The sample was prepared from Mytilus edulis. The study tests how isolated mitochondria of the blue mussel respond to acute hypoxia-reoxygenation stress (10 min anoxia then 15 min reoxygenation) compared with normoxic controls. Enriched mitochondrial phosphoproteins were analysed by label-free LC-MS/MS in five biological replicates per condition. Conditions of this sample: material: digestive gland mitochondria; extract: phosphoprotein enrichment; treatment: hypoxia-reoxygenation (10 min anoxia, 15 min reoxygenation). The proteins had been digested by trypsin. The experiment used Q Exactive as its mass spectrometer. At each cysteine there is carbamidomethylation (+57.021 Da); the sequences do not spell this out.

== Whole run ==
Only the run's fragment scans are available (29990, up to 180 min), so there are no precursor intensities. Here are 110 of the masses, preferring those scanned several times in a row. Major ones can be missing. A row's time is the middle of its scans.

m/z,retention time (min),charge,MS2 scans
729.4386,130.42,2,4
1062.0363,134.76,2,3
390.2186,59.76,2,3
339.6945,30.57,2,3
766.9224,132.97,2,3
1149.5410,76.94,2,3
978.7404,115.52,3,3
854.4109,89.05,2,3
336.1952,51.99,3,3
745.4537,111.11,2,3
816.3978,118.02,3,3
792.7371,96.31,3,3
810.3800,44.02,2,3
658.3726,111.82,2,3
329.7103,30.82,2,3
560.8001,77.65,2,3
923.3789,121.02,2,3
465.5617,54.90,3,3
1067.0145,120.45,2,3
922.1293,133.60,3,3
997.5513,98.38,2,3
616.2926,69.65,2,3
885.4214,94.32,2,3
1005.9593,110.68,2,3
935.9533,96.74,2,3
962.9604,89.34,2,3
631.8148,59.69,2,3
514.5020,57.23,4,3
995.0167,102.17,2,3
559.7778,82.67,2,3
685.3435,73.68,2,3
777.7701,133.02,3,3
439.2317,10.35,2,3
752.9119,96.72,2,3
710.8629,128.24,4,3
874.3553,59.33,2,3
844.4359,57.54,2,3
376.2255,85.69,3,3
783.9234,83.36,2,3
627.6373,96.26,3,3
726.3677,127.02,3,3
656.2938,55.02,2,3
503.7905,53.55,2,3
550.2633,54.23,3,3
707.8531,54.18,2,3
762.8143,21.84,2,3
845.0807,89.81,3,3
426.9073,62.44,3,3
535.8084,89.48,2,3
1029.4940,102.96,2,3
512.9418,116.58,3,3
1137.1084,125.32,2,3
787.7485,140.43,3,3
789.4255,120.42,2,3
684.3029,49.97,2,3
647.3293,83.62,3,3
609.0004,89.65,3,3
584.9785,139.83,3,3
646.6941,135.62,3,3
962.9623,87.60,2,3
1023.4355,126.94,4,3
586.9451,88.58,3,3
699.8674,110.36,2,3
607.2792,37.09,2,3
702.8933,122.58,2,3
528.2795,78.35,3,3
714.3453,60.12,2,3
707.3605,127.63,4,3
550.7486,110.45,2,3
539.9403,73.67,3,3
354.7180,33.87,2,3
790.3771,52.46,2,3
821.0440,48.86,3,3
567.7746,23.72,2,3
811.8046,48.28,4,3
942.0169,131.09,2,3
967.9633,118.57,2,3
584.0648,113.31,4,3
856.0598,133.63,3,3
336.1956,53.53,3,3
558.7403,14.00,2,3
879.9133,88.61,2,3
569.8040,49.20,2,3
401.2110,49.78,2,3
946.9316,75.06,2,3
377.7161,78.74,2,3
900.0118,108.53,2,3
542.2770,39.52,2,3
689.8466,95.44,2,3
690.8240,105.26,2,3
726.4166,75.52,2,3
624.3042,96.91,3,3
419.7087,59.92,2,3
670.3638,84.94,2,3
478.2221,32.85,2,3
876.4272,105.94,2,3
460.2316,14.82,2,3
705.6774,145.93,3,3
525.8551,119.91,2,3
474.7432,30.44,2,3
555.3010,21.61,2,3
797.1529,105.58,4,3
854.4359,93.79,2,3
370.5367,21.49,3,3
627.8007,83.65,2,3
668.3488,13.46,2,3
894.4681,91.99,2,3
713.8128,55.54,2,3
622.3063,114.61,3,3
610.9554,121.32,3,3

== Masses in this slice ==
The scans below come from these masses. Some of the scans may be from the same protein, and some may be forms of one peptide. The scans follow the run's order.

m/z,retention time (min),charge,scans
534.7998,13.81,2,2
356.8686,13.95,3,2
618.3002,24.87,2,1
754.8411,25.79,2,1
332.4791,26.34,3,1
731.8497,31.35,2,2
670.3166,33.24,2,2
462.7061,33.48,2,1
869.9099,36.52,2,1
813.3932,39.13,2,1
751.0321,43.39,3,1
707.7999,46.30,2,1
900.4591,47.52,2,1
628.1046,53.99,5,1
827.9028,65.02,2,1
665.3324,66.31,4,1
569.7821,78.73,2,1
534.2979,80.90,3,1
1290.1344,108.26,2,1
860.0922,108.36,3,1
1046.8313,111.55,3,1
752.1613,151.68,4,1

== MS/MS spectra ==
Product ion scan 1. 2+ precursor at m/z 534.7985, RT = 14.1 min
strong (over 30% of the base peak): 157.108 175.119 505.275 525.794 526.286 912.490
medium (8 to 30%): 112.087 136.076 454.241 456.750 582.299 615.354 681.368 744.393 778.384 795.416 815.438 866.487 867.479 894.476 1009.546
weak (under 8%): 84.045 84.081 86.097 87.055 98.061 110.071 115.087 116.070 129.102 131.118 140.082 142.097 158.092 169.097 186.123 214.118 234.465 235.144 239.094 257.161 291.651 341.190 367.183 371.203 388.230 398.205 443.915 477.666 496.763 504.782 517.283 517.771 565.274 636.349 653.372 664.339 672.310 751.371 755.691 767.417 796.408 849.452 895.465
Candidate: RPAEQVNVR
Match confidence: 0.99
Protein: LIM and SH3 domain protein Lasp,LIM zinc-binding domain-containing Nebulette,LIM and SH3 domain protein 1 (MEDL_34503, A0A8S3SQT2)
Ion assignments:
| m/z | ion |
|---|---|
| 84.045 | imm. E-H2O |
| 87.055 | imm. N |
| 112.087 | imm. R-NH3 |
| 157.108 | y1-H2O |
| 158.092 | y1-NH3 |
| 169.097 | PA internal |
| 175.119 | y1 |
| 186.123 | VN-CO internal |
| 214.118 | VN internal |
| 257.161 | y2-NH3 |
| 291.651 | b5++ |
| 341.190 | b6++ |
| 371.203 | y3-NH3 |
| 388.230 | y3 |
| 398.205 | b7++ |
| 454.241 | b4 |
| 456.750 | y8++ |
| 525.794 | precursor-H2O++ |
| 526.286 | precursor-NH3++ |
| 565.274 | b5-NH3 |
| 582.299 | b5 |
| 615.354 | y5 |
| 653.372 | a6 |
| 664.339 | b6-NH3 |
| 681.368 | b6 |
| 744.393 | y6 |
| 767.417 | a7 |
| 778.384 | b7-NH3 |
| 795.416 | b7 |
| 815.438 | y7 |
| 866.487 | a8 |
| 894.476 | b8 |
| 895.465 | y8-NH3 |
| 912.490 | y8 |

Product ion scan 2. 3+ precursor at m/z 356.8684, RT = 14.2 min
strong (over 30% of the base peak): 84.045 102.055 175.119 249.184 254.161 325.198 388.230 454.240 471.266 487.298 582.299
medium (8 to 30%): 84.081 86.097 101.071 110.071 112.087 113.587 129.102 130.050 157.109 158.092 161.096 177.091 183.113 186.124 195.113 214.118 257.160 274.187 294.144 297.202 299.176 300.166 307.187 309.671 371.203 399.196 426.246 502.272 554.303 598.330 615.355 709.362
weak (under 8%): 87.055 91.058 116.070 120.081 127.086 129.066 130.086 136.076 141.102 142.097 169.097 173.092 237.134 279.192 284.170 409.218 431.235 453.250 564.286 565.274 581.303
Same neutral mass as scan 1, at another charge and at about the same time. The peaks in common include that scan's b4, b5, y1, y3 and y5.
Candidate: RPAEQVNVR
Match confidence: 0.99
Protein: LIM and SH3 domain protein Lasp,LIM zinc-binding domain-containing Nebulette,LIM and SH3 domain protein 1 (MEDL_34503, A0A8S3SQT2)
Ion assignments:
| m/z | ion |
|---|---|
| 84.045 | imm. E-H2O |
| 87.055 | imm. N |
| 101.071 | imm. Q |
| 102.055 | imm. E |
| 112.087 | imm. R-NH3 |
| 141.102 | PA-CO internal |
| 157.109 | y1-H2O |
| 158.092 | y1-NH3 |
| 169.097 | PA internal |
| 175.119 | y1 |
| 186.124 | VN-CO internal |
| 214.118 | VN internal |
| 237.134 | b2-NH3 |
| 254.161 | b2 |
| 257.160 | y2-NH3 |
| 274.187 | y2 |
| 297.202 | a3 |
| 307.187 | b3-H2O |
| 325.198 | b3 |
| 371.203 | y3-NH3 |
| 388.230 | y3 |
| 426.246 | a4 |
| 454.240 | b4 |
| 487.298 | y4 |
| 554.303 | a5 |
| 564.286 | b5-H2O |
| 565.274 | b5-NH3 |
| 582.299 | b5 |
| 598.330 | y5-NH3 |
| 615.355 | y5 |

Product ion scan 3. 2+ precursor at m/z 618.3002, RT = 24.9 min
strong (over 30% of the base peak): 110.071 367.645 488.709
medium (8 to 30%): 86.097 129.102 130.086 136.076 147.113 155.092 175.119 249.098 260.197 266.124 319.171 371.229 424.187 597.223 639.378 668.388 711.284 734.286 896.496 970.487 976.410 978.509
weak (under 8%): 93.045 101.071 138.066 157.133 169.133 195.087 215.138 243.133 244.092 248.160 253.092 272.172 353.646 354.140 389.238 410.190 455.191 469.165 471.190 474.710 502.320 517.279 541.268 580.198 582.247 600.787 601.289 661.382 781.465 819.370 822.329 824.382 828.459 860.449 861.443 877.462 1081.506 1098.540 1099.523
Candidate: HQDTDHLELK
Match confidence: 0.90
Protein: Uncharacterized protein (MEDL_55050, A0A8S3UAU5)
Ion assignments:
| m/z | ion |
|---|---|
| 86.097 | imm. L/I |
| 101.071 | imm. Q |
| 110.071 | imm. H |
| 129.102 | y1-H2O |
| 130.086 | y1-NH3 |
| 147.113 | y1 |
| 215.138 | LE-CO internal |
| 243.133 | LE internal |
| 244.092 | QD internal |
| 249.098 | b2-NH3 |
| 253.092 | DH internal |
| 260.197 | y2 |
| 266.124 | b2 |
| 354.140 | TDH internal |
| 367.645 | b6++ |
| 371.229 | y3-H2O |
| 389.238 | y3 |
| 424.187 | b7++ |
| 469.165 | DTDH internal |
| 488.709 | b8++ |
| 502.320 | y4 |
| 580.198 | b5-NH3 |
| 597.223 | b5 |
| 639.378 | y5 |
| 734.286 | b6 |
| 970.487 | y8 |
| 976.410 | b8 |
| 1081.506 | y9-NH3 |
| 1098.540 | y9 |

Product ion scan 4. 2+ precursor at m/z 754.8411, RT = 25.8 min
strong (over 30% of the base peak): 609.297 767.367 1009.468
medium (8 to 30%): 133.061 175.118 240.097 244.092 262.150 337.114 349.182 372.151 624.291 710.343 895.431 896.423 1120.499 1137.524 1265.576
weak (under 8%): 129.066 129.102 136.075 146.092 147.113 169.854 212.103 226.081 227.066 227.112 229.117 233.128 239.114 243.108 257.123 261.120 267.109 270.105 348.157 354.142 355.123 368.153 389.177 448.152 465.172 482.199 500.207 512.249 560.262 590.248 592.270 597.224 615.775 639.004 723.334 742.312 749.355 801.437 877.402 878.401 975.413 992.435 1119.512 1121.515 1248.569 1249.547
Candidate: DQQQNQGTPYSSR
Match confidence: 0.99
Protein: LIM and SH3 domain protein Lasp,LIM zinc-binding domain-containing Nebulette,LIM and SH3 domain protein 1 (MEDL_34503, A0A8S3SQT2)
Ion assignments:
| m/z | ion |
|---|---|
| 136.075 | imm. Y |
| 175.118 | y1 |
| 226.081 | b2-H2O |
| 227.066 | b2-NH3 |
| 233.128 | PY-CO internal |
| 243.108 | QN internal |
| 244.092 | b2 |
| 257.123 | QQ internal |
| 261.120 | PY internal |
| 262.150 | y2 |
| 348.157 | PYS internal |
| 349.182 | y3 |
| 354.142 | b3-H2O |
| 355.123 | b3-NH3 |
| 372.151 | b3 |
| 482.199 | b4-H2O |
| 500.207 | b4 |
| 512.249 | y4 |
| 560.262 | y10-H2O++ |
| 592.270 | y5-NH3 |
| 597.224 | b5-NH3 |
| 609.297 | y5 |
| 624.291 | y11-H2O++ |
| 710.343 | y6 |
| 742.312 | b6 |
| 749.355 | y7-H2O |
| 767.367 | y7 |
| 878.401 | y8-NH3 |
| 895.431 | y8 |
| 992.435 | y9-NH3 |
| 1009.468 | y9 |
| 1119.512 | y10-H2O |
| 1120.499 | y10-NH3 |
| 1137.524 | y10 |
| 1248.569 | y11-NH3 |
| 1265.576 | y11 |

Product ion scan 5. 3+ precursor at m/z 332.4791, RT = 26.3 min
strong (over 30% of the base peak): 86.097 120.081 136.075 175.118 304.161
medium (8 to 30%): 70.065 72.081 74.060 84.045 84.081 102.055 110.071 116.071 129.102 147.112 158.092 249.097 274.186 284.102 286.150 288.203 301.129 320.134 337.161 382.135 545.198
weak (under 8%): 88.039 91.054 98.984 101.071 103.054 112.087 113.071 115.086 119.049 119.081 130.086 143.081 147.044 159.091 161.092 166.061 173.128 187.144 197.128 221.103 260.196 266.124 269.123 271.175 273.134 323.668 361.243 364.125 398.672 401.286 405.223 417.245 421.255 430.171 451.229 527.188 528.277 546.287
Candidate: YHEDFER
Match confidence: 0.99
Protein: LIM and SH3 domain protein Lasp,LIM zinc-binding domain-containing Nebulette,LIM and SH3 domain protein 1 (MEDL_34503, A0A8S3SQT2)
Ion assignments:
| m/z | ion |
|---|---|
| 84.045 | imm. E-H2O |
| 88.039 | imm. D |
| 102.055 | imm. E |
| 110.071 | imm. H |
| 112.087 | imm. R-NH3 |
| 120.081 | imm. F |
| 136.075 | imm. Y |
| 158.092 | y1-NH3 |
| 175.118 | y1 |
| 273.134 | a2 |
| 286.150 | y2-H2O |
| 301.129 | b2 |
| 304.161 | y2 |
| 364.125 | HED-H2O internal |
| 382.135 | HED internal |
| 430.171 | b3 |
| 451.229 | y3 |
| 527.188 | b4-H2O |
| 545.198 | b4 |

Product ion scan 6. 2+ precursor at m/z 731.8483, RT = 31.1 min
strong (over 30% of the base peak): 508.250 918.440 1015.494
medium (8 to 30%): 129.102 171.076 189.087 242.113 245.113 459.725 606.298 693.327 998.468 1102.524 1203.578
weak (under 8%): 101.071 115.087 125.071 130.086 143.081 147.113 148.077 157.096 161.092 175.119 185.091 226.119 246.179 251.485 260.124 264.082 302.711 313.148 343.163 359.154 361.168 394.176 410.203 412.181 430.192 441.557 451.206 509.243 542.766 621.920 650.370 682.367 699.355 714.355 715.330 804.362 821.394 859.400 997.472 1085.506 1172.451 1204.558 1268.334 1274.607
Candidate: TSATSPPQSPGYNR
Match confidence: 0.99
Protein: LIM and SH3 domain protein Lasp,LIM zinc-binding domain-containing Nebulette,LIM and SH3 domain protein 1 (MEDL_34503, A0A8S3SQT2)
Ion assignments:
| m/z | ion |
|---|---|
| 101.071 | imm. Q |
| 157.096 | SP-CO internal |
| 161.092 | a2 |
| 171.076 | b2-H2O |
| 175.119 | y1 |
| 185.091 | SP internal |
| 189.087 | b2 |
| 226.119 | PQ internal |
| 242.113 | b3-H2O |
| 260.124 | b3 |
| 313.148 | PQS internal |
| 343.163 | b4-H2O |
| 361.168 | b4 |
| 410.203 | SPPQ internal |
| 430.192 | b5-H2O |
| 451.206 | y8-NH3++ |
| 459.725 | y8++ |
| 508.250 | y9++ |
| 509.243 | y4 |
| 542.766 | y10-H2O++ |
| 606.298 | y5 |
| 693.327 | y6 |
| 804.362 | y7-NH3 |
| 821.394 | y7 |
| 918.440 | y8 |
| 997.472 | y9-H2O |
| 998.468 | y9-NH3 |
| 1015.494 | y9 |
| 1085.506 | y10-NH3 |
| 1102.524 | y10 |
| 1203.578 | y11 |
| 1274.607 | y12 |

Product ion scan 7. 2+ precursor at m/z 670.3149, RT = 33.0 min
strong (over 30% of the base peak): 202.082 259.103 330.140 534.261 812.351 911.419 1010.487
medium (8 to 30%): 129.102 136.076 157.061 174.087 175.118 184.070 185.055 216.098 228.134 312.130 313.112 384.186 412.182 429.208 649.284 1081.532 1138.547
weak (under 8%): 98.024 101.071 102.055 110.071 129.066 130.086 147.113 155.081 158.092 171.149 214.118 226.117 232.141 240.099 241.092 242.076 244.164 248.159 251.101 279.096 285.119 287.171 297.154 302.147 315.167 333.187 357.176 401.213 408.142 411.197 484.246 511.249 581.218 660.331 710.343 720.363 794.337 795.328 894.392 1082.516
Candidate: NSGAVVYDSNTGR
Match confidence: 0.99
Protein: LIM and SH3 domain protein Lasp,LIM zinc-binding domain-containing Nebulette,LIM and SH3 domain protein 1 (MEDL_34503, A0A8S3SQT2)
Ion assignments:
| m/z | ion |
|---|---|
| 101.071 | GA-CO internal |
| 129.066 | GA internal |
| 136.076 | imm. Y |
| 158.092 | y1-NH3 |
| 174.087 | a2 |
| 175.118 | y1 |
| 184.070 | b2-H2O |
| 185.055 | b2-NH3 |
| 202.082 | b2 |
| 216.098 | NT internal |
| 228.134 | GAV internal |
| 232.141 | y2 |
| 241.092 | b3-H2O |
| 242.076 | b3-NH3 |
| 251.101 | YD-CO internal |
| 259.103 | b3 |
| 279.096 | YD internal |
| 302.147 | a4 |
| 312.130 | b4-H2O |
| 313.112 | b4-NH3 |
| 315.167 | SGAV internal |
| 330.140 | b4 |
| 333.187 | y3 |
| 401.213 | a5 |
| 411.197 | b5-H2O |
| 412.182 | b5-NH3 |
| 429.208 | b5 |
| 511.249 | b6-NH3 |
| 534.261 | y5 |
| 649.284 | y6 |
| 794.337 | y7-H2O |
| 795.328 | y7-NH3 |
| 812.351 | y7 |
| 894.392 | y8-NH3 |
| 911.419 | y8 |
| 1010.487 | y9 |
| 1081.532 | y10 |
| 1138.547 | y11 |

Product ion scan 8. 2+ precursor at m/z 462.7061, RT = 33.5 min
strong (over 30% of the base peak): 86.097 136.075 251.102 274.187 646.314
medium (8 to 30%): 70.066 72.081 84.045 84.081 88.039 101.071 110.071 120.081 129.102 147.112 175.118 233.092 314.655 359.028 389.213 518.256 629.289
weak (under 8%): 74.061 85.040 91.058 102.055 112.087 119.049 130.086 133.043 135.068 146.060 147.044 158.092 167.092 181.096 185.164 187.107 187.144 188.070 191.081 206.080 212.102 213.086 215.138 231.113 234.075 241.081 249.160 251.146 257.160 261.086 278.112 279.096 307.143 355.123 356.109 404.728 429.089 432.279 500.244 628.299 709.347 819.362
Candidate: DYQEDVR
Match confidence: 0.99
Protein: LIM and SH3 domain protein Lasp,LIM zinc-binding domain-containing Nebulette,LIM and SH3 domain protein 1 (MEDL_34503, A0A8S3SQT2)
Ion assignments:
| m/z | ion |
|---|---|
| 72.081 | imm. V |
| 84.045 | imm. E-H2O |
| 88.039 | a1 |
| 101.071 | imm. Q |
| 102.055 | imm. E |
| 112.087 | imm. R-NH3 |
| 136.075 | imm. Y |
| 158.092 | y1-NH3 |
| 175.118 | y1 |
| 251.102 | a2 |
| 257.160 | y2-NH3 |
| 261.086 | b2-H2O |
| 274.187 | y2 |
| 279.096 | b2 |
| 314.655 | y5-H2O++ |
| 389.213 | y3 |
| 500.244 | y4-H2O |
| 518.256 | y4 |
| 628.299 | y5-H2O |
| 629.289 | y5-NH3 |
| 646.314 | y5 |

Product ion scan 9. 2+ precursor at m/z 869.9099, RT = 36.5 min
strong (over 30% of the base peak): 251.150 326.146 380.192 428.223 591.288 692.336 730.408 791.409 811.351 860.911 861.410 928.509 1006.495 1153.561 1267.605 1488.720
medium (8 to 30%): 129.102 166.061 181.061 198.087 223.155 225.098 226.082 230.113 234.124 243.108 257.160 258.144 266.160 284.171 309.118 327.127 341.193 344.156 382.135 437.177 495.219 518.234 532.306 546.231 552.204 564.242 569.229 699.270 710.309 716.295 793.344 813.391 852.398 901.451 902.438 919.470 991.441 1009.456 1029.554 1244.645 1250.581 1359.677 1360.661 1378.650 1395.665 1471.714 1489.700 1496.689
Candidate: QNTQNFSQVTYSGHK
Match confidence: 0.99
Protein: LIM and SH3 domain protein Lasp,LIM zinc-binding domain-containing Nebulette,LIM and SH3 domain protein 1 (MEDL_34503, A0A8S3SQT2)
Ion assignments:
| m/z | ion |
|---|---|
| 129.102 | y1-H2O |
| 225.098 | b2-H2O |
| 226.082 | b2-NH3 |
| 230.113 | TQ internal |
| 243.108 | b2 |
| 266.160 | y2-H2O |
| 284.171 | y2 |
| 326.146 | b3-H2O |
| 327.127 | b3-NH3 |
| 341.193 | y3 |
| 344.156 | b3 |
| 428.223 | y4 |
| 569.229 | b5-NH3 |
| 591.288 | y5 |
| 692.336 | y6 |
| 716.295 | b6-NH3 |
| 791.409 | y7 |
| 860.911 | precursor-H2O++ |
| 861.410 | precursor-H2O++ iso1 |
| 901.451 | y8-H2O |
| 902.438 | y8-NH3 |
| 919.470 | y8 |
| 1006.495 | y9 |
| 1153.561 | y10 |
| 1250.581 | y11-NH3 |
| 1267.605 | y11 |
| 1395.665 | y12 |
Probably mixed in: LHEDSQTPTPTGSLQK, 2+, precursor 869.93. Ions: b2 251.150, b3 380.192, b4 495.219, y5 532.306, b6 710.309, y7 730.408, b7 811.351, y9 928.509, b9 1009.456, y10 1029.554, y12 1244.645, y13 1359.677, y14 1488.720

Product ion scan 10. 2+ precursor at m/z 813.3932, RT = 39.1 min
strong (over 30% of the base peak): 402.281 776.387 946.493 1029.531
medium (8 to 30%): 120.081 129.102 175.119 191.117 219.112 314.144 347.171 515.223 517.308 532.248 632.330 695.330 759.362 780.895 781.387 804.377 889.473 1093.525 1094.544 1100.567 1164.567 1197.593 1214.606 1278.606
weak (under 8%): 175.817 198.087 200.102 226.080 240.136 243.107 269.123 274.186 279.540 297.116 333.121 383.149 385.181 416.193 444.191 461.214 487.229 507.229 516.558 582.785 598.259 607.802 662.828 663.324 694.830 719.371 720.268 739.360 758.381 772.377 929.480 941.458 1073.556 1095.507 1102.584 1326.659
Candidate: FAQNAM[Oxidation]GIGSDDKVR via the M+1 peak
Match confidence: 0.99
Protein: EPN (MEDL_1906, A0A8S3PRM5)
Ion assignments:
| m/z | ion |
|---|---|
| 120.081 | imm. F |
| 175.119 | y1 |
| 191.117 | a2 |
| 200.102 | AQ internal |
| 219.112 | b2 |
| 243.107 | QN internal |
| 274.186 | y2 |
| 314.144 | AQN internal |
| 333.121 | NAM[Oxidation] internal |
| 347.171 | b3 |
| 385.181 | AQNA internal |
| 402.281 | y3 |
| 444.191 | b4-NH3 |
| 461.214 | b4 |
| 515.223 | b5-NH3 |
| 517.308 | y4 |
| 532.248 | b5 |
| 582.785 | y11++ |
| 632.330 | y5 |
| 694.830 | y13-H2O++ |
| 695.330 | y13-NH3++ |
| 719.371 | y6 |
| 739.360 | y14++ |
| 758.381 | y7-H2O |
| 759.362 | y7-NH3 |
| 776.387 | y7 |
| 780.895 | precursor-CH4SO++ |
| 804.377 | precursor-NH3++ |
| 889.473 | y8 |
| 946.493 | y9 |
| 1029.531 | y10-CH4SO |
| 1093.525 | y10 |
| 1100.567 | y11-CH4SO |
| 1164.567 | y11 |
| 1214.606 | y12-CH4SO |
| 1278.606 | y12 |

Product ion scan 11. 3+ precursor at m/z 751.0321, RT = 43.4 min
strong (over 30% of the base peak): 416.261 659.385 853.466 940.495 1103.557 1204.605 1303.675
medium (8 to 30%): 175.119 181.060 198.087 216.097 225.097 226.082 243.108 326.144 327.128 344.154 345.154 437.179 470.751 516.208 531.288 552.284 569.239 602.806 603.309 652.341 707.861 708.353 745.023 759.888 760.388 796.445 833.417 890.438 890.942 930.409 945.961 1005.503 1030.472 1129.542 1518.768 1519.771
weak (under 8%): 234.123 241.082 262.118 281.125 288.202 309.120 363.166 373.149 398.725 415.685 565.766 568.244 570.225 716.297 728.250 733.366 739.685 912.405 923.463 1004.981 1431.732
Against scan 9, the neutral mass is about 512.27 Da heavier. Shared peaks include that scan's b2 and b3. Moved by the same mass: scan 9's y2 to 796.445 (y6 here), y3 to 853.466 (y7 here), y4 to 940.495 (y8 here), y5 to 1103.557 (y9 here), y6 to 1204.605 (y10 here).
Candidate: QNTQNFSQVTYSGHKDQLR
Match confidence: 0.99
Protein: LIM and SH3 domain protein Lasp,LIM zinc-binding domain-containing Nebulette,LIM and SH3 domain protein 1 (MEDL_34503, A0A8S3SQT2)
Ion assignments:
| m/z | ion |
|---|---|
| 175.119 | y1 |
| 198.087 | NT-H2O internal |
| 216.097 | NT internal |
| 225.097 | b2-H2O |
| 226.082 | b2-NH3 |
| 234.123 | NF-CO internal |
| 243.108 | b2 |
| 262.118 | NF internal |
| 288.202 | y2 |
| 326.144 | b3-H2O |
| 327.128 | b3-NH3 |
| 344.154 | b3 |
| 345.154 | FSQ-H2O internal |
| 363.166 | FSQ internal |
| 398.725 | y6++ |
| 416.261 | y3 |
| 470.751 | y8++ |
| 531.288 | y4 |
| 552.284 | y9++ |
| 568.244 | b5-H2O |
| 602.806 | y10++ |
| 603.309 | y10++ iso1 |
| 652.341 | y11++ |
| 659.385 | y5 |
| 707.861 | y12-NH3++ |
| 716.297 | b6-NH3 |
| 745.023 | precursor-H2O+++ |
| 759.888 | y13++ |
| 760.388 | y13++ iso1 |
| 796.445 | y6 |
| 833.417 | y14++ |
| 853.466 | y7 |
| 890.438 | y15++ |
| 890.942 | y15++ iso1 |
| 923.463 | y8-NH3 |
| 930.409 | b8-H2O |
| 940.495 | y8 |
| 945.961 | y16-NH3++ |
| 1103.557 | y9 |
| 1204.605 | y10 |
| 1303.675 | y11 |
| 1431.732 | y12 |
| 1518.768 | y13 |
| 1519.771 | y13 iso1 |

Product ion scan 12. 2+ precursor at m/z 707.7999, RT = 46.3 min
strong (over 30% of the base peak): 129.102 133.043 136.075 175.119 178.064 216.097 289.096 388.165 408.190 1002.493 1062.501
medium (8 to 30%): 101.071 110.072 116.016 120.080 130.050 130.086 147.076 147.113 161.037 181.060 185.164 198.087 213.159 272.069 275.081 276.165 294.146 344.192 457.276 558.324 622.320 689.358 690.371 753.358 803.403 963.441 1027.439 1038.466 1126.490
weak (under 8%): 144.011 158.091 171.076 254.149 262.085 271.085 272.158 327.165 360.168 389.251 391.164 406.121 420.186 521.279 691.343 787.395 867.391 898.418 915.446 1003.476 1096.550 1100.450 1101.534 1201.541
Candidate: CQVCNMTLNM[Oxidation]K
Match confidence: 0.99
Protein: LIM and SH3 domain protein Lasp,LIM zinc-binding domain-containing Nebulette,LIM and SH3 domain protein 1 (MEDL_34503, A0A8S3SQT2)
Ion assignments:
| m/z | ion |
|---|---|
| 101.071 | imm. Q |
| 129.102 | y1-H2O |
| 130.086 | y1-NH3 |
| 133.043 | a1 |
| 147.113 | y1 |
| 271.085 | b2-H2O |
| 272.069 | b2-NH3 |
| 289.096 | b2 |
| 294.146 | y2 |
| 344.192 | y3-CH4SO |
| 360.168 | a3 |
| 388.165 | b3 |
| 391.164 | y3-NH3 |
| 406.121 | CNM internal |
| 408.190 | y3 |
| 457.276 | y4-CH4SO |
| 521.279 | y4 |
| 558.324 | y5-CH4SO |
| 622.320 | y5 |
| 753.358 | y6 |
| 803.403 | y7-CH4SO |
| 867.391 | y7 |
| 963.441 | y8-CH4SO |
| 1027.439 | y8 |
| 1062.501 | y9-CH4SO |
| 1126.490 | y9 |

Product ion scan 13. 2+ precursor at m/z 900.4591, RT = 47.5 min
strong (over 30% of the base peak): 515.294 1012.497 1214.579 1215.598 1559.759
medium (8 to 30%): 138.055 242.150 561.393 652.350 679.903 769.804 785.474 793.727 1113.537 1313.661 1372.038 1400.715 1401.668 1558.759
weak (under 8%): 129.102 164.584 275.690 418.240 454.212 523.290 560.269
Candidate: LQGTSVTTSCLHPGSVR
Match confidence: 0.99
Protein: Retinol dehydrogenase 11,Dehydrogenase/reductase SDR family member 13,Retinol dehydrogenase 12,Retinol dehydrogenase 13,Retinol dehydrogenase 14 (MEDL_19101, A0A8S3R934)
Ion assignments:
| m/z | ion |
|---|---|
| 242.150 | b2 |
| 418.240 | y4 |
| 515.294 | y5 |
| 652.350 | y6 |
| 1012.497 | y9 |
| 1113.537 | y10 |
| 1214.579 | y11 |
| 1313.661 | y12 |
| 1558.759 | y15 |
| 1559.759 | y15 iso1 |

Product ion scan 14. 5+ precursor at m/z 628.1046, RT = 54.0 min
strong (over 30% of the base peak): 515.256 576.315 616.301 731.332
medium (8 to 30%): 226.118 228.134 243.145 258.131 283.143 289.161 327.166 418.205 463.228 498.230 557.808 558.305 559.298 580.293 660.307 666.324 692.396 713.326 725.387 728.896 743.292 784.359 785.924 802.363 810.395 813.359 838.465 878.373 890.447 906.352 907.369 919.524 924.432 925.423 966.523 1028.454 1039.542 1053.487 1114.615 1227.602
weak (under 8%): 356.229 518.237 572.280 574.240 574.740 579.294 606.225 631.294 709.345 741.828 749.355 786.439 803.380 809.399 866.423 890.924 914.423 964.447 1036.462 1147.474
Candidate: GYNKLPYCNAHYPTTKPTQVADTPENR via the M+1 peak
Match confidence: 0.55
Competing matches: GYNKLPYCN[Deamidated]AHYPTTKPTQVADTPENR, probability 0.35
A deamidated peptide is hard to tell from a heavier isotope of the unmodified one.
Protein: LIM and SH3 domain protein Lasp,LIM zinc-binding domain-containing Nebulette,LIM and SH3 domain protein 1 (MEDL_34503, A0A8S3SQT2)
Ion assignments for the leading candidate:
| m/z | ion |
|---|---|
| 228.134 | QV internal |
| 243.145 | NK internal |
| 258.131 | y4++ |
| 289.161 | y2 |
| 327.166 | PTQ internal |
| 356.229 | NKL internal |
| 418.205 | y3 |
| 463.228 | b4 |
| 498.230 | y4-NH3 |
| 515.256 | y4 |
| 558.305 | b5-H2O |
| 559.298 | b5-NH3 |
| 576.315 | b5 |
| 616.301 | y5 |
| 713.326 | y6-H2O |
| 731.332 | y6 |
| 743.292 | PYCNAH internal |
| 784.359 | y7-H2O |
| 802.363 | y7 |
| 890.924 | b15++ |
| 1227.602 | y11 |

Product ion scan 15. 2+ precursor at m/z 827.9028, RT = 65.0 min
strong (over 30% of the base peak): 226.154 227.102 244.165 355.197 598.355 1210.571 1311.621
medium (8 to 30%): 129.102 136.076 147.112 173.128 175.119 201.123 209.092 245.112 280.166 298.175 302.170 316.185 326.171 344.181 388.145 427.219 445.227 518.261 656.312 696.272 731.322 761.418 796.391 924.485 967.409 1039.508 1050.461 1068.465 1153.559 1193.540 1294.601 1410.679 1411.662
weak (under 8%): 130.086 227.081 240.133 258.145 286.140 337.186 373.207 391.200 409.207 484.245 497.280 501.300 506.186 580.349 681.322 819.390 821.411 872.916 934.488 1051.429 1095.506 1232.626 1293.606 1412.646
Candidate: [Acetyl]-TTVTGNDYYPKEPK
Match confidence: 0.99
Protein: SLC29A1_2_3 (MEDL_45621, A0A8S3THK0)
Ion assignments:
| m/z | ion |
|---|---|
| 129.102 | y1-H2O |
| 130.086 | y1-NH3 |
| 136.076 | imm. Y |
| 147.112 | y1 |
| 173.128 | TV-CO internal |
| 201.123 | TV internal |
| 226.154 | y2-H2O |
| 227.102 | b2-H2O |
| 240.133 | KE-H2O internal |
| 244.165 | y2 |
| 245.112 | b2 |
| 258.145 | KE internal |
| 302.170 | TVT internal |
| 316.185 | a3 |
| 326.171 | b3-H2O |
| 344.181 | b3 |
| 355.197 | y3-H2O |
| 373.207 | y3 |
| 388.145 | TGND internal |
| 427.219 | b4-H2O |
| 445.227 | b4 |
| 484.245 | b5-H2O |
| 501.300 | y4 |
| 518.261 | YPKE internal |
| 580.349 | y5-H2O |
| 598.355 | y5 |
| 656.312 | y11++ |
| 731.322 | b7 |
| 761.418 | y6 |
| 819.390 | precursor-NH3++ |
| 924.485 | y7 |
| 1039.508 | y8 |
| 1153.559 | y9 |
| 1193.540 | y10-NH3 |
| 1210.571 | y10 |
| 1293.606 | y11-H2O |
| 1294.601 | y11-NH3 |
| 1311.621 | y11 |
| 1410.679 | y12 |

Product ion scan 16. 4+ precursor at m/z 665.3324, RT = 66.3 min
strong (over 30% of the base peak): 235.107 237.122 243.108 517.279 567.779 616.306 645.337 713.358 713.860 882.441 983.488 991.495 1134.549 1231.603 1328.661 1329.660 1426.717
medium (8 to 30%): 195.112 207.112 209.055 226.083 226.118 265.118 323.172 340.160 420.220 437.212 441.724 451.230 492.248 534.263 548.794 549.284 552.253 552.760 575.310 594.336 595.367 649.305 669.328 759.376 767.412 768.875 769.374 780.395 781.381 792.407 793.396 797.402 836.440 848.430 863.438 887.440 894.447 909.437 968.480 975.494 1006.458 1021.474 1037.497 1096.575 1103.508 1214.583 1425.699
Candidate: NQPPPPQQFAQPPPPQEADRFSGK
Match confidence: 0.99
Protein: LIM and SH3 domain protein Lasp,LIM zinc-binding domain-containing Nebulette,LIM and SH3 domain protein 1 (MEDL_34503, A0A8S3SQT2)
Ion assignments:
| m/z | ion |
|---|---|
| 195.112 | PP internal |
| 207.112 | FS-CO internal |
| 226.083 | b2-NH3 |
| 226.118 | QP internal |
| 235.107 | FS internal |
| 237.122 | y6+++ |
| 243.108 | b2 |
| 323.172 | QPP internal |
| 340.160 | b3 |
| 420.220 | y4-H2O |
| 437.212 | b4 |
| 451.230 | PPQQ internal |
| 534.263 | b5 |
| 567.779 | y10++ |
| 594.336 | y5 |
| 616.306 | y11++ |
| 645.337 | PPPPQQ internal |
| 713.358 | y13++ |
| 713.860 | y13++ iso1 |
| 759.376 | b7 |
| 768.875 | y14-NH3++ |
| 769.374 | y14-NH3++ iso1 |
| 780.395 | y7 |
| 887.440 | b8 |
| 909.437 | y8 |
| 1037.497 | y9 |
| 1134.549 | y10 |
| 1214.583 | y11-NH3 |
| 1231.603 | y11 |
| 1328.661 | y12 |
| 1329.660 | precursor++ |
| 1425.699 | y13 |

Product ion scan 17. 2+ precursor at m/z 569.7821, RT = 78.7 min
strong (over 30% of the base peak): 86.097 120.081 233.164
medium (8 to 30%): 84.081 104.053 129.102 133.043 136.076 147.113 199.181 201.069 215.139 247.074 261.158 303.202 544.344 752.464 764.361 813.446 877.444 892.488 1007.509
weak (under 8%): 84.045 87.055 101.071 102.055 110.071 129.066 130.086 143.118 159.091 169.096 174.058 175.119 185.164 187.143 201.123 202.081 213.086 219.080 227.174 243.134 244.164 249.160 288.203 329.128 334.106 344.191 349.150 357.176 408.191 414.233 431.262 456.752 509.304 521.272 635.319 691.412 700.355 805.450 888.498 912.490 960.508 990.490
Candidate: MDSNFLQGVK
Match confidence: 0.99
Protein: MYOF (MEDL_21890, A0A8S3RGF7)
Ion assignments:
| m/z | ion |
|---|---|
| 84.045 | imm. Q-NH3 |
| 84.081 | imm. K-NH3 |
| 86.097 | imm. L/I |
| 87.055 | imm. N |
| 101.071 | imm. Q |
| 104.053 | imm. M |
| 120.081 | imm. F |
| 129.102 | y1-H2O |
| 130.086 | y1-NH3 |
| 147.113 | y1 |
| 202.081 | SN internal |
| 219.080 | a2 |
| 233.164 | FL-CO internal |
| 247.074 | b2 |
| 261.158 | FL internal |
| 303.202 | y3 |
| 334.106 | b3 |
| 349.150 | SNF internal |
| 414.233 | y4-NH3 |
| 431.262 | y4 |
| 544.344 | y5 |
| 691.412 | y6 |
| 805.450 | y7 |
| 892.488 | y8 |
| 990.490 | y9-NH3 |
| 1007.509 | y9 |

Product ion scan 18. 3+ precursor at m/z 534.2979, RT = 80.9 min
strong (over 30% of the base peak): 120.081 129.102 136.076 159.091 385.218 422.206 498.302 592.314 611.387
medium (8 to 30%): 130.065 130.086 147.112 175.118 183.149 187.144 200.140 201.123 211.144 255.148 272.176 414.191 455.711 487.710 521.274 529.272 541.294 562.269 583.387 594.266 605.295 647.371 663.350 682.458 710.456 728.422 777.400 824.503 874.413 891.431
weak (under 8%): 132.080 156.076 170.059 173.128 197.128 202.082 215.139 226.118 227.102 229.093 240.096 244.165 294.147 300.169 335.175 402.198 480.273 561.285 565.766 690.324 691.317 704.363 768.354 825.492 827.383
Candidate: RLDILVNNAAVSGMK
Match confidence: 0.99
Protein: Retinol dehydrogenase 11,Dehydrogenase/reductase SDR family member 13,Retinol dehydrogenase 12,Retinol dehydrogenase 13,Retinol dehydrogenase 14 (MEDL_19101, A0A8S3R934)
Ion assignments:
| m/z | ion |
|---|---|
| 129.102 | y1-H2O |
| 130.086 | y1-NH3 |
| 147.112 | y1 |
| 229.093 | NN internal |
| 335.175 | y3 |
| 385.218 | b3 |
| 422.206 | y4 |
| 498.302 | b4 |
| 521.274 | y5 |
| 592.314 | y6 |
| 611.387 | b5 |
| 663.350 | y7 |
| 682.458 | a6 |
| 710.456 | b6 |
| 777.400 | y8 |
| 824.503 | b7 |
| 874.413 | y9-NH3 |
| 891.431 | y9 |

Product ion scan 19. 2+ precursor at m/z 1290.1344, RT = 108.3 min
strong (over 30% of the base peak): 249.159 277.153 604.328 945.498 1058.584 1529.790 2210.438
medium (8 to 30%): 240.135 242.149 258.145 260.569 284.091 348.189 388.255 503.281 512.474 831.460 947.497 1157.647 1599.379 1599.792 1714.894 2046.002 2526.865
Candidate: YLASVDTDNANEQVLNQVTDLQK via the M+1 peak
Match confidence: 0.50
Competing matches: YLASVDTDNAN[Deamidated]EQVLNQVTDLQK, probability 0.25; YLASVDTDNANEQ[Deamidated]VLNQVTDLQK, probability 0.10
Protein: Uncharacterized protein (MEDL_55050, A0A8S3UAU5)
Ion assignments for the leading candidate:
| m/z | ion |
|---|---|
| 242.149 | LQ internal |
| 249.159 | a2 |
| 258.145 | y2-NH3 |
| 277.153 | b2 |
| 348.189 | b3 |
| 388.255 | y3 |
| 503.281 | y4 |
| 604.328 | y5 |
| 831.460 | y7 |
| 945.498 | y8 |
| 1058.584 | y9 |
| 1157.647 | y10 |

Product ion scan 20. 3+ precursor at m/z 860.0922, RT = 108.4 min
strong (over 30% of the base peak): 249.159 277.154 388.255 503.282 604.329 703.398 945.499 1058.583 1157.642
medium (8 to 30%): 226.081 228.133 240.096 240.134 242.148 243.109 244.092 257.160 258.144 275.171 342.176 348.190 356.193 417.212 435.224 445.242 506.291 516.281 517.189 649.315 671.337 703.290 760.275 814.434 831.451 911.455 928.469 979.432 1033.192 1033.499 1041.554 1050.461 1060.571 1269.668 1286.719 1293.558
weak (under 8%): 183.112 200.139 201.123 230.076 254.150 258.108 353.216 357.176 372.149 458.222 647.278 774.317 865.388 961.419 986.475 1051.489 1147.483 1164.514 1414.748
Candidate: YLASVDTDNANEQVLNQVTDLQK
Match confidence: 0.99
Protein: Uncharacterized protein (MEDL_55050, A0A8S3UAU5)
Ion assignments:
| m/z | ion |
|---|---|
| 183.112 | VT-H2O internal |
| 200.139 | QV-CO internal |
| 201.123 | VT internal |
| 226.081 | NE-H2O internal |
| 228.133 | QV internal |
| 230.076 | DN internal |
| 240.096 | EQ-H2O internal |
| 242.148 | LQ internal |
| 243.109 | NQ internal |
| 244.092 | NE internal |
| 249.159 | a2 |
| 257.160 | y2-H2O |
| 258.108 | EQ internal |
| 258.144 | y2-NH3 |
| 275.171 | y2 |
| 277.154 | b2 |
| 342.176 | NQV internal |
| 348.190 | b3 |
| 356.193 | LNQ internal |
| 357.176 | EQV internal |
| 372.149 | NEQ internal |
| 388.255 | y3 |
| 417.212 | b4-H2O |
| 435.224 | b4 |
| 458.222 | TDLQ internal |
| 503.282 | y4 |
| 516.281 | b5-H2O |
| 604.329 | y5 |
| 649.315 | b6 |
| 703.398 | y6 |
| 814.434 | y7-NH3 |
| 831.451 | y7 |
| 865.388 | b8 |
| 928.469 | y8-NH3 |
| 945.499 | y8 |
| 961.419 | b9-H2O |
| 979.432 | b9 |
| 1041.554 | y9-NH3 |
| 1050.461 | b10 |
| 1058.583 | y9 |
| 1147.483 | b11-NH3 |
| 1157.642 | y10 |
| 1164.514 | b11 |
| 1293.558 | b12 |
| 1414.748 | y12 |

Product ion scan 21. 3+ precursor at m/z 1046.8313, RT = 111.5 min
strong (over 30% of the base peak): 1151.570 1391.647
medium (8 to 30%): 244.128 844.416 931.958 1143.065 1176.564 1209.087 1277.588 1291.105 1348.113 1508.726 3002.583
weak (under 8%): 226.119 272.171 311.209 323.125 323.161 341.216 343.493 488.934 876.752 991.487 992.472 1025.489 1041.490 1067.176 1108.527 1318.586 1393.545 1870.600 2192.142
Candidate: VGSISDYDPINDRWGSVTGQFSAGTQQPR
Match confidence: 0.90
Protein: LIM and SH3 domain protein Lasp,LIM zinc-binding domain-containing Nebulette,LIM and SH3 domain protein 1 (MEDL_34503, A0A8S3SQT2)
Ion assignments:
| m/z | ion |
|---|---|
| 226.119 | b3-H2O |
| 244.128 | b3 |
| 272.171 | y2 |
| 844.416 | y8 |
| 931.958 | y17++ |
| 991.487 | y9 |
| 1143.065 | y21-NH3++ |
| 1151.570 | y21++ |
| 1176.564 | y11 |
| 1209.087 | y22++ |
| 1348.113 | y24++ |
| 1391.647 | y25++ |

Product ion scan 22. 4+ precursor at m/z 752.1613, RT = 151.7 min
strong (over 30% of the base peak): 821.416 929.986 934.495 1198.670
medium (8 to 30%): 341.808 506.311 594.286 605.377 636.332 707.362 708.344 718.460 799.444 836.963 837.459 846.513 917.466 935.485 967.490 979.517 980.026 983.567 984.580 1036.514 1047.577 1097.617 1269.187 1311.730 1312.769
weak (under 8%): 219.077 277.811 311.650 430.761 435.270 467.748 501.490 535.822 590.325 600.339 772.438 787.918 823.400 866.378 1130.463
Candidate: IPPGAEAANILVGEVDFLTNHQIVAFIR via the M+1 peak
Match confidence: 0.99
Protein: Uncharacterized protein (MEDL_56150, A0A8S3UP95)
Ion assignments:
| m/z | ion |
|---|---|
| 435.270 | y3 |
| 506.311 | y4 |
| 605.377 | y5 |
| 636.332 | b7 |
| 707.362 | b8 |
| 718.460 | y6 |
| 821.416 | b9 |
| 836.963 | y14++ |
| 837.459 | y14++ iso1 |
| 846.513 | y7 |
| 917.466 | b10-NH3 |
| 929.986 | y16++ |
| 934.495 | b10 |
| 979.517 | y17++ |
| 980.026 | y17++ iso1 |
| 983.567 | y8 |
| 1047.577 | b11 |
| 1097.617 | y9 |
| 1198.670 | y10 |
| 1311.730 | y11 |

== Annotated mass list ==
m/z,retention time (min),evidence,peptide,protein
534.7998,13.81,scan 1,RPAEQVNVR,"LIM and SH3 domain protein Lasp,LIM zinc-binding domain-containing Nebulette,LIM and SH3 domain protein 1 (A0A8S3SQT2)"
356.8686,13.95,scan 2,RPAEQVNVR,"LIM and SH3 domain protein Lasp,LIM zinc-binding domain-containing Nebulette,LIM and SH3 domain protein 1 (A0A8S3SQT2)"
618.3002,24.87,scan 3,HQDTDHLELK,Uncharacterized protein (A0A8S3UAU5)
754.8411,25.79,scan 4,DQQQNQGTPYSSR,"LIM and SH3 domain protein Lasp,LIM zinc-binding domain-containing Nebulette,LIM and SH3 domain protein 1 (A0A8S3SQT2)"
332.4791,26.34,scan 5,YHEDFER,"LIM and SH3 domain protein Lasp,LIM zinc-binding domain-containing Nebulette,LIM and SH3 domain protein 1 (A0A8S3SQT2)"
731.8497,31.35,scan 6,TSATSPPQSPGYNR,"LIM and SH3 domain protein Lasp,LIM zinc-binding domain-containing Nebulette,LIM and SH3 domain protein 1 (A0A8S3SQT2)"
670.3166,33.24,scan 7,NSGAVVYDSNTGR,"LIM and SH3 domain protein Lasp,LIM zinc-binding domain-containing Nebulette,LIM and SH3 domain protein 1 (A0A8S3SQT2)"
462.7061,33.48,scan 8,DYQEDVR,"LIM and SH3 domain protein Lasp,LIM zinc-binding domain-containing Nebulette,LIM and SH3 domain protein 1 (A0A8S3SQT2)"
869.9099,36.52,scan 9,QNTQNFSQVTYSGHK,"LIM and SH3 domain protein Lasp,LIM zinc-binding domain-containing Nebulette,LIM and SH3 domain protein 1 (A0A8S3SQT2)"
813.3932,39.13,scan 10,FAQNAM[Oxidation]GIGSDDKVR via the M+1 peak,EPN (A0A8S3PRM5)
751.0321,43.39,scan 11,QNTQNFSQVTYSGHKDQLR,"LIM and SH3 domain protein Lasp,LIM zinc-binding domain-containing Nebulette,LIM and SH3 domain protein 1 (A0A8S3SQT2)"
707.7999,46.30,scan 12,CQVCNMTLNM[Oxidation]K,"LIM and SH3 domain protein Lasp,LIM zinc-binding domain-containing Nebulette,LIM and SH3 domain protein 1 (A0A8S3SQT2)"
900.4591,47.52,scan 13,LQGTSVTTSCLHPGSVR,"Retinol dehydrogenase 11,Dehydrogenase/reductase SDR family member 13,Retinol dehydrogenase 12,Retinol dehydrogenase 13,Retinol dehydrogenase 14 (A0A8S3R934)"
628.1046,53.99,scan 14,GYNKLPYCNAHYPTTKPTQVADTPENR via the M+1 peak (uncertain),"LIM and SH3 domain protein Lasp,LIM zinc-binding domain-containing Nebulette,LIM and SH3 domain protein 1 (A0A8S3SQT2)"
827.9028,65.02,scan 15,[Acetyl]-TTVTGNDYYPKEPK,SLC29A1_2_3 (A0A8S3THK0)
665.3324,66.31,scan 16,NQPPPPQQFAQPPPPQEADRFSGK,"LIM and SH3 domain protein Lasp,LIM zinc-binding domain-containing Nebulette,LIM and SH3 domain protein 1 (A0A8S3SQT2)"
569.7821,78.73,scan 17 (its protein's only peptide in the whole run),MDSNFLQGVK,MYOF (A0A8S3RGF7) (rests on one peptide)
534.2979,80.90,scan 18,RLDILVNNAAVSGMK,"Retinol dehydrogenase 11,Dehydrogenase/reductase SDR family member 13,Retinol dehydrogenase 12,Retinol dehydrogenase 13,Retinol dehydrogenase 14 (A0A8S3R934)"
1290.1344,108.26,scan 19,YLASVDTDNANEQVLNQVTDLQK via the M+1 peak (modification uncertain),Uncharacterized protein (A0A8S3UAU5)
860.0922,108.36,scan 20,YLASVDTDNANEQVLNQVTDLQK,Uncharacterized protein (A0A8S3UAU5)
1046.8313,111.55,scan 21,VGSISDYDPINDRWGSVTGQFSAGTQQPR,"LIM and SH3 domain protein Lasp,LIM zinc-binding domain-containing Nebulette,LIM and SH3 domain protein 1 (A0A8S3SQT2)"
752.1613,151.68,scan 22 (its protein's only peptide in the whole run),IPPGAEAANILVGEVDFLTNHQIVAFIR via the M+1 peak,Uncharacterized protein (A0A8S3UP95) (rests on one peptide)

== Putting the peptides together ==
- Scans 1, 2, 4, 5, 6, 7, 8, 9, 11, 12, 14, 16 and 21: 12 peptides of LIM and SH3 domain protein Lasp,LIM zinc-binding domain-containing Nebulette,LIM and SH3 domain protein 1 (MEDL_34503, A0A8S3SQT2). These scans cover residues 32-42, 46-72, 86-92, 111-129, 135-143, 186-206, 222-247 and 257-309 of its 354 residues.
- Scans 3, 19 and 20: 2 peptides of Uncharacterized protein (MEDL_55050, A0A8S3UAU5). These scans cover residues 115-137 and 363-372 of its 395 residues.
- Scans 13 and 18: 2 peptides of Retinol dehydrogenase 11,Dehydrogenase/reductase SDR family member 13,Retinol dehydrogenase 12,Retinol dehydrogenase 13,Retinol dehydrogenase 14 (MEDL_19101, A0A8S3R934). These scans cover residues 143-157 and 242-258 of its 311 residues.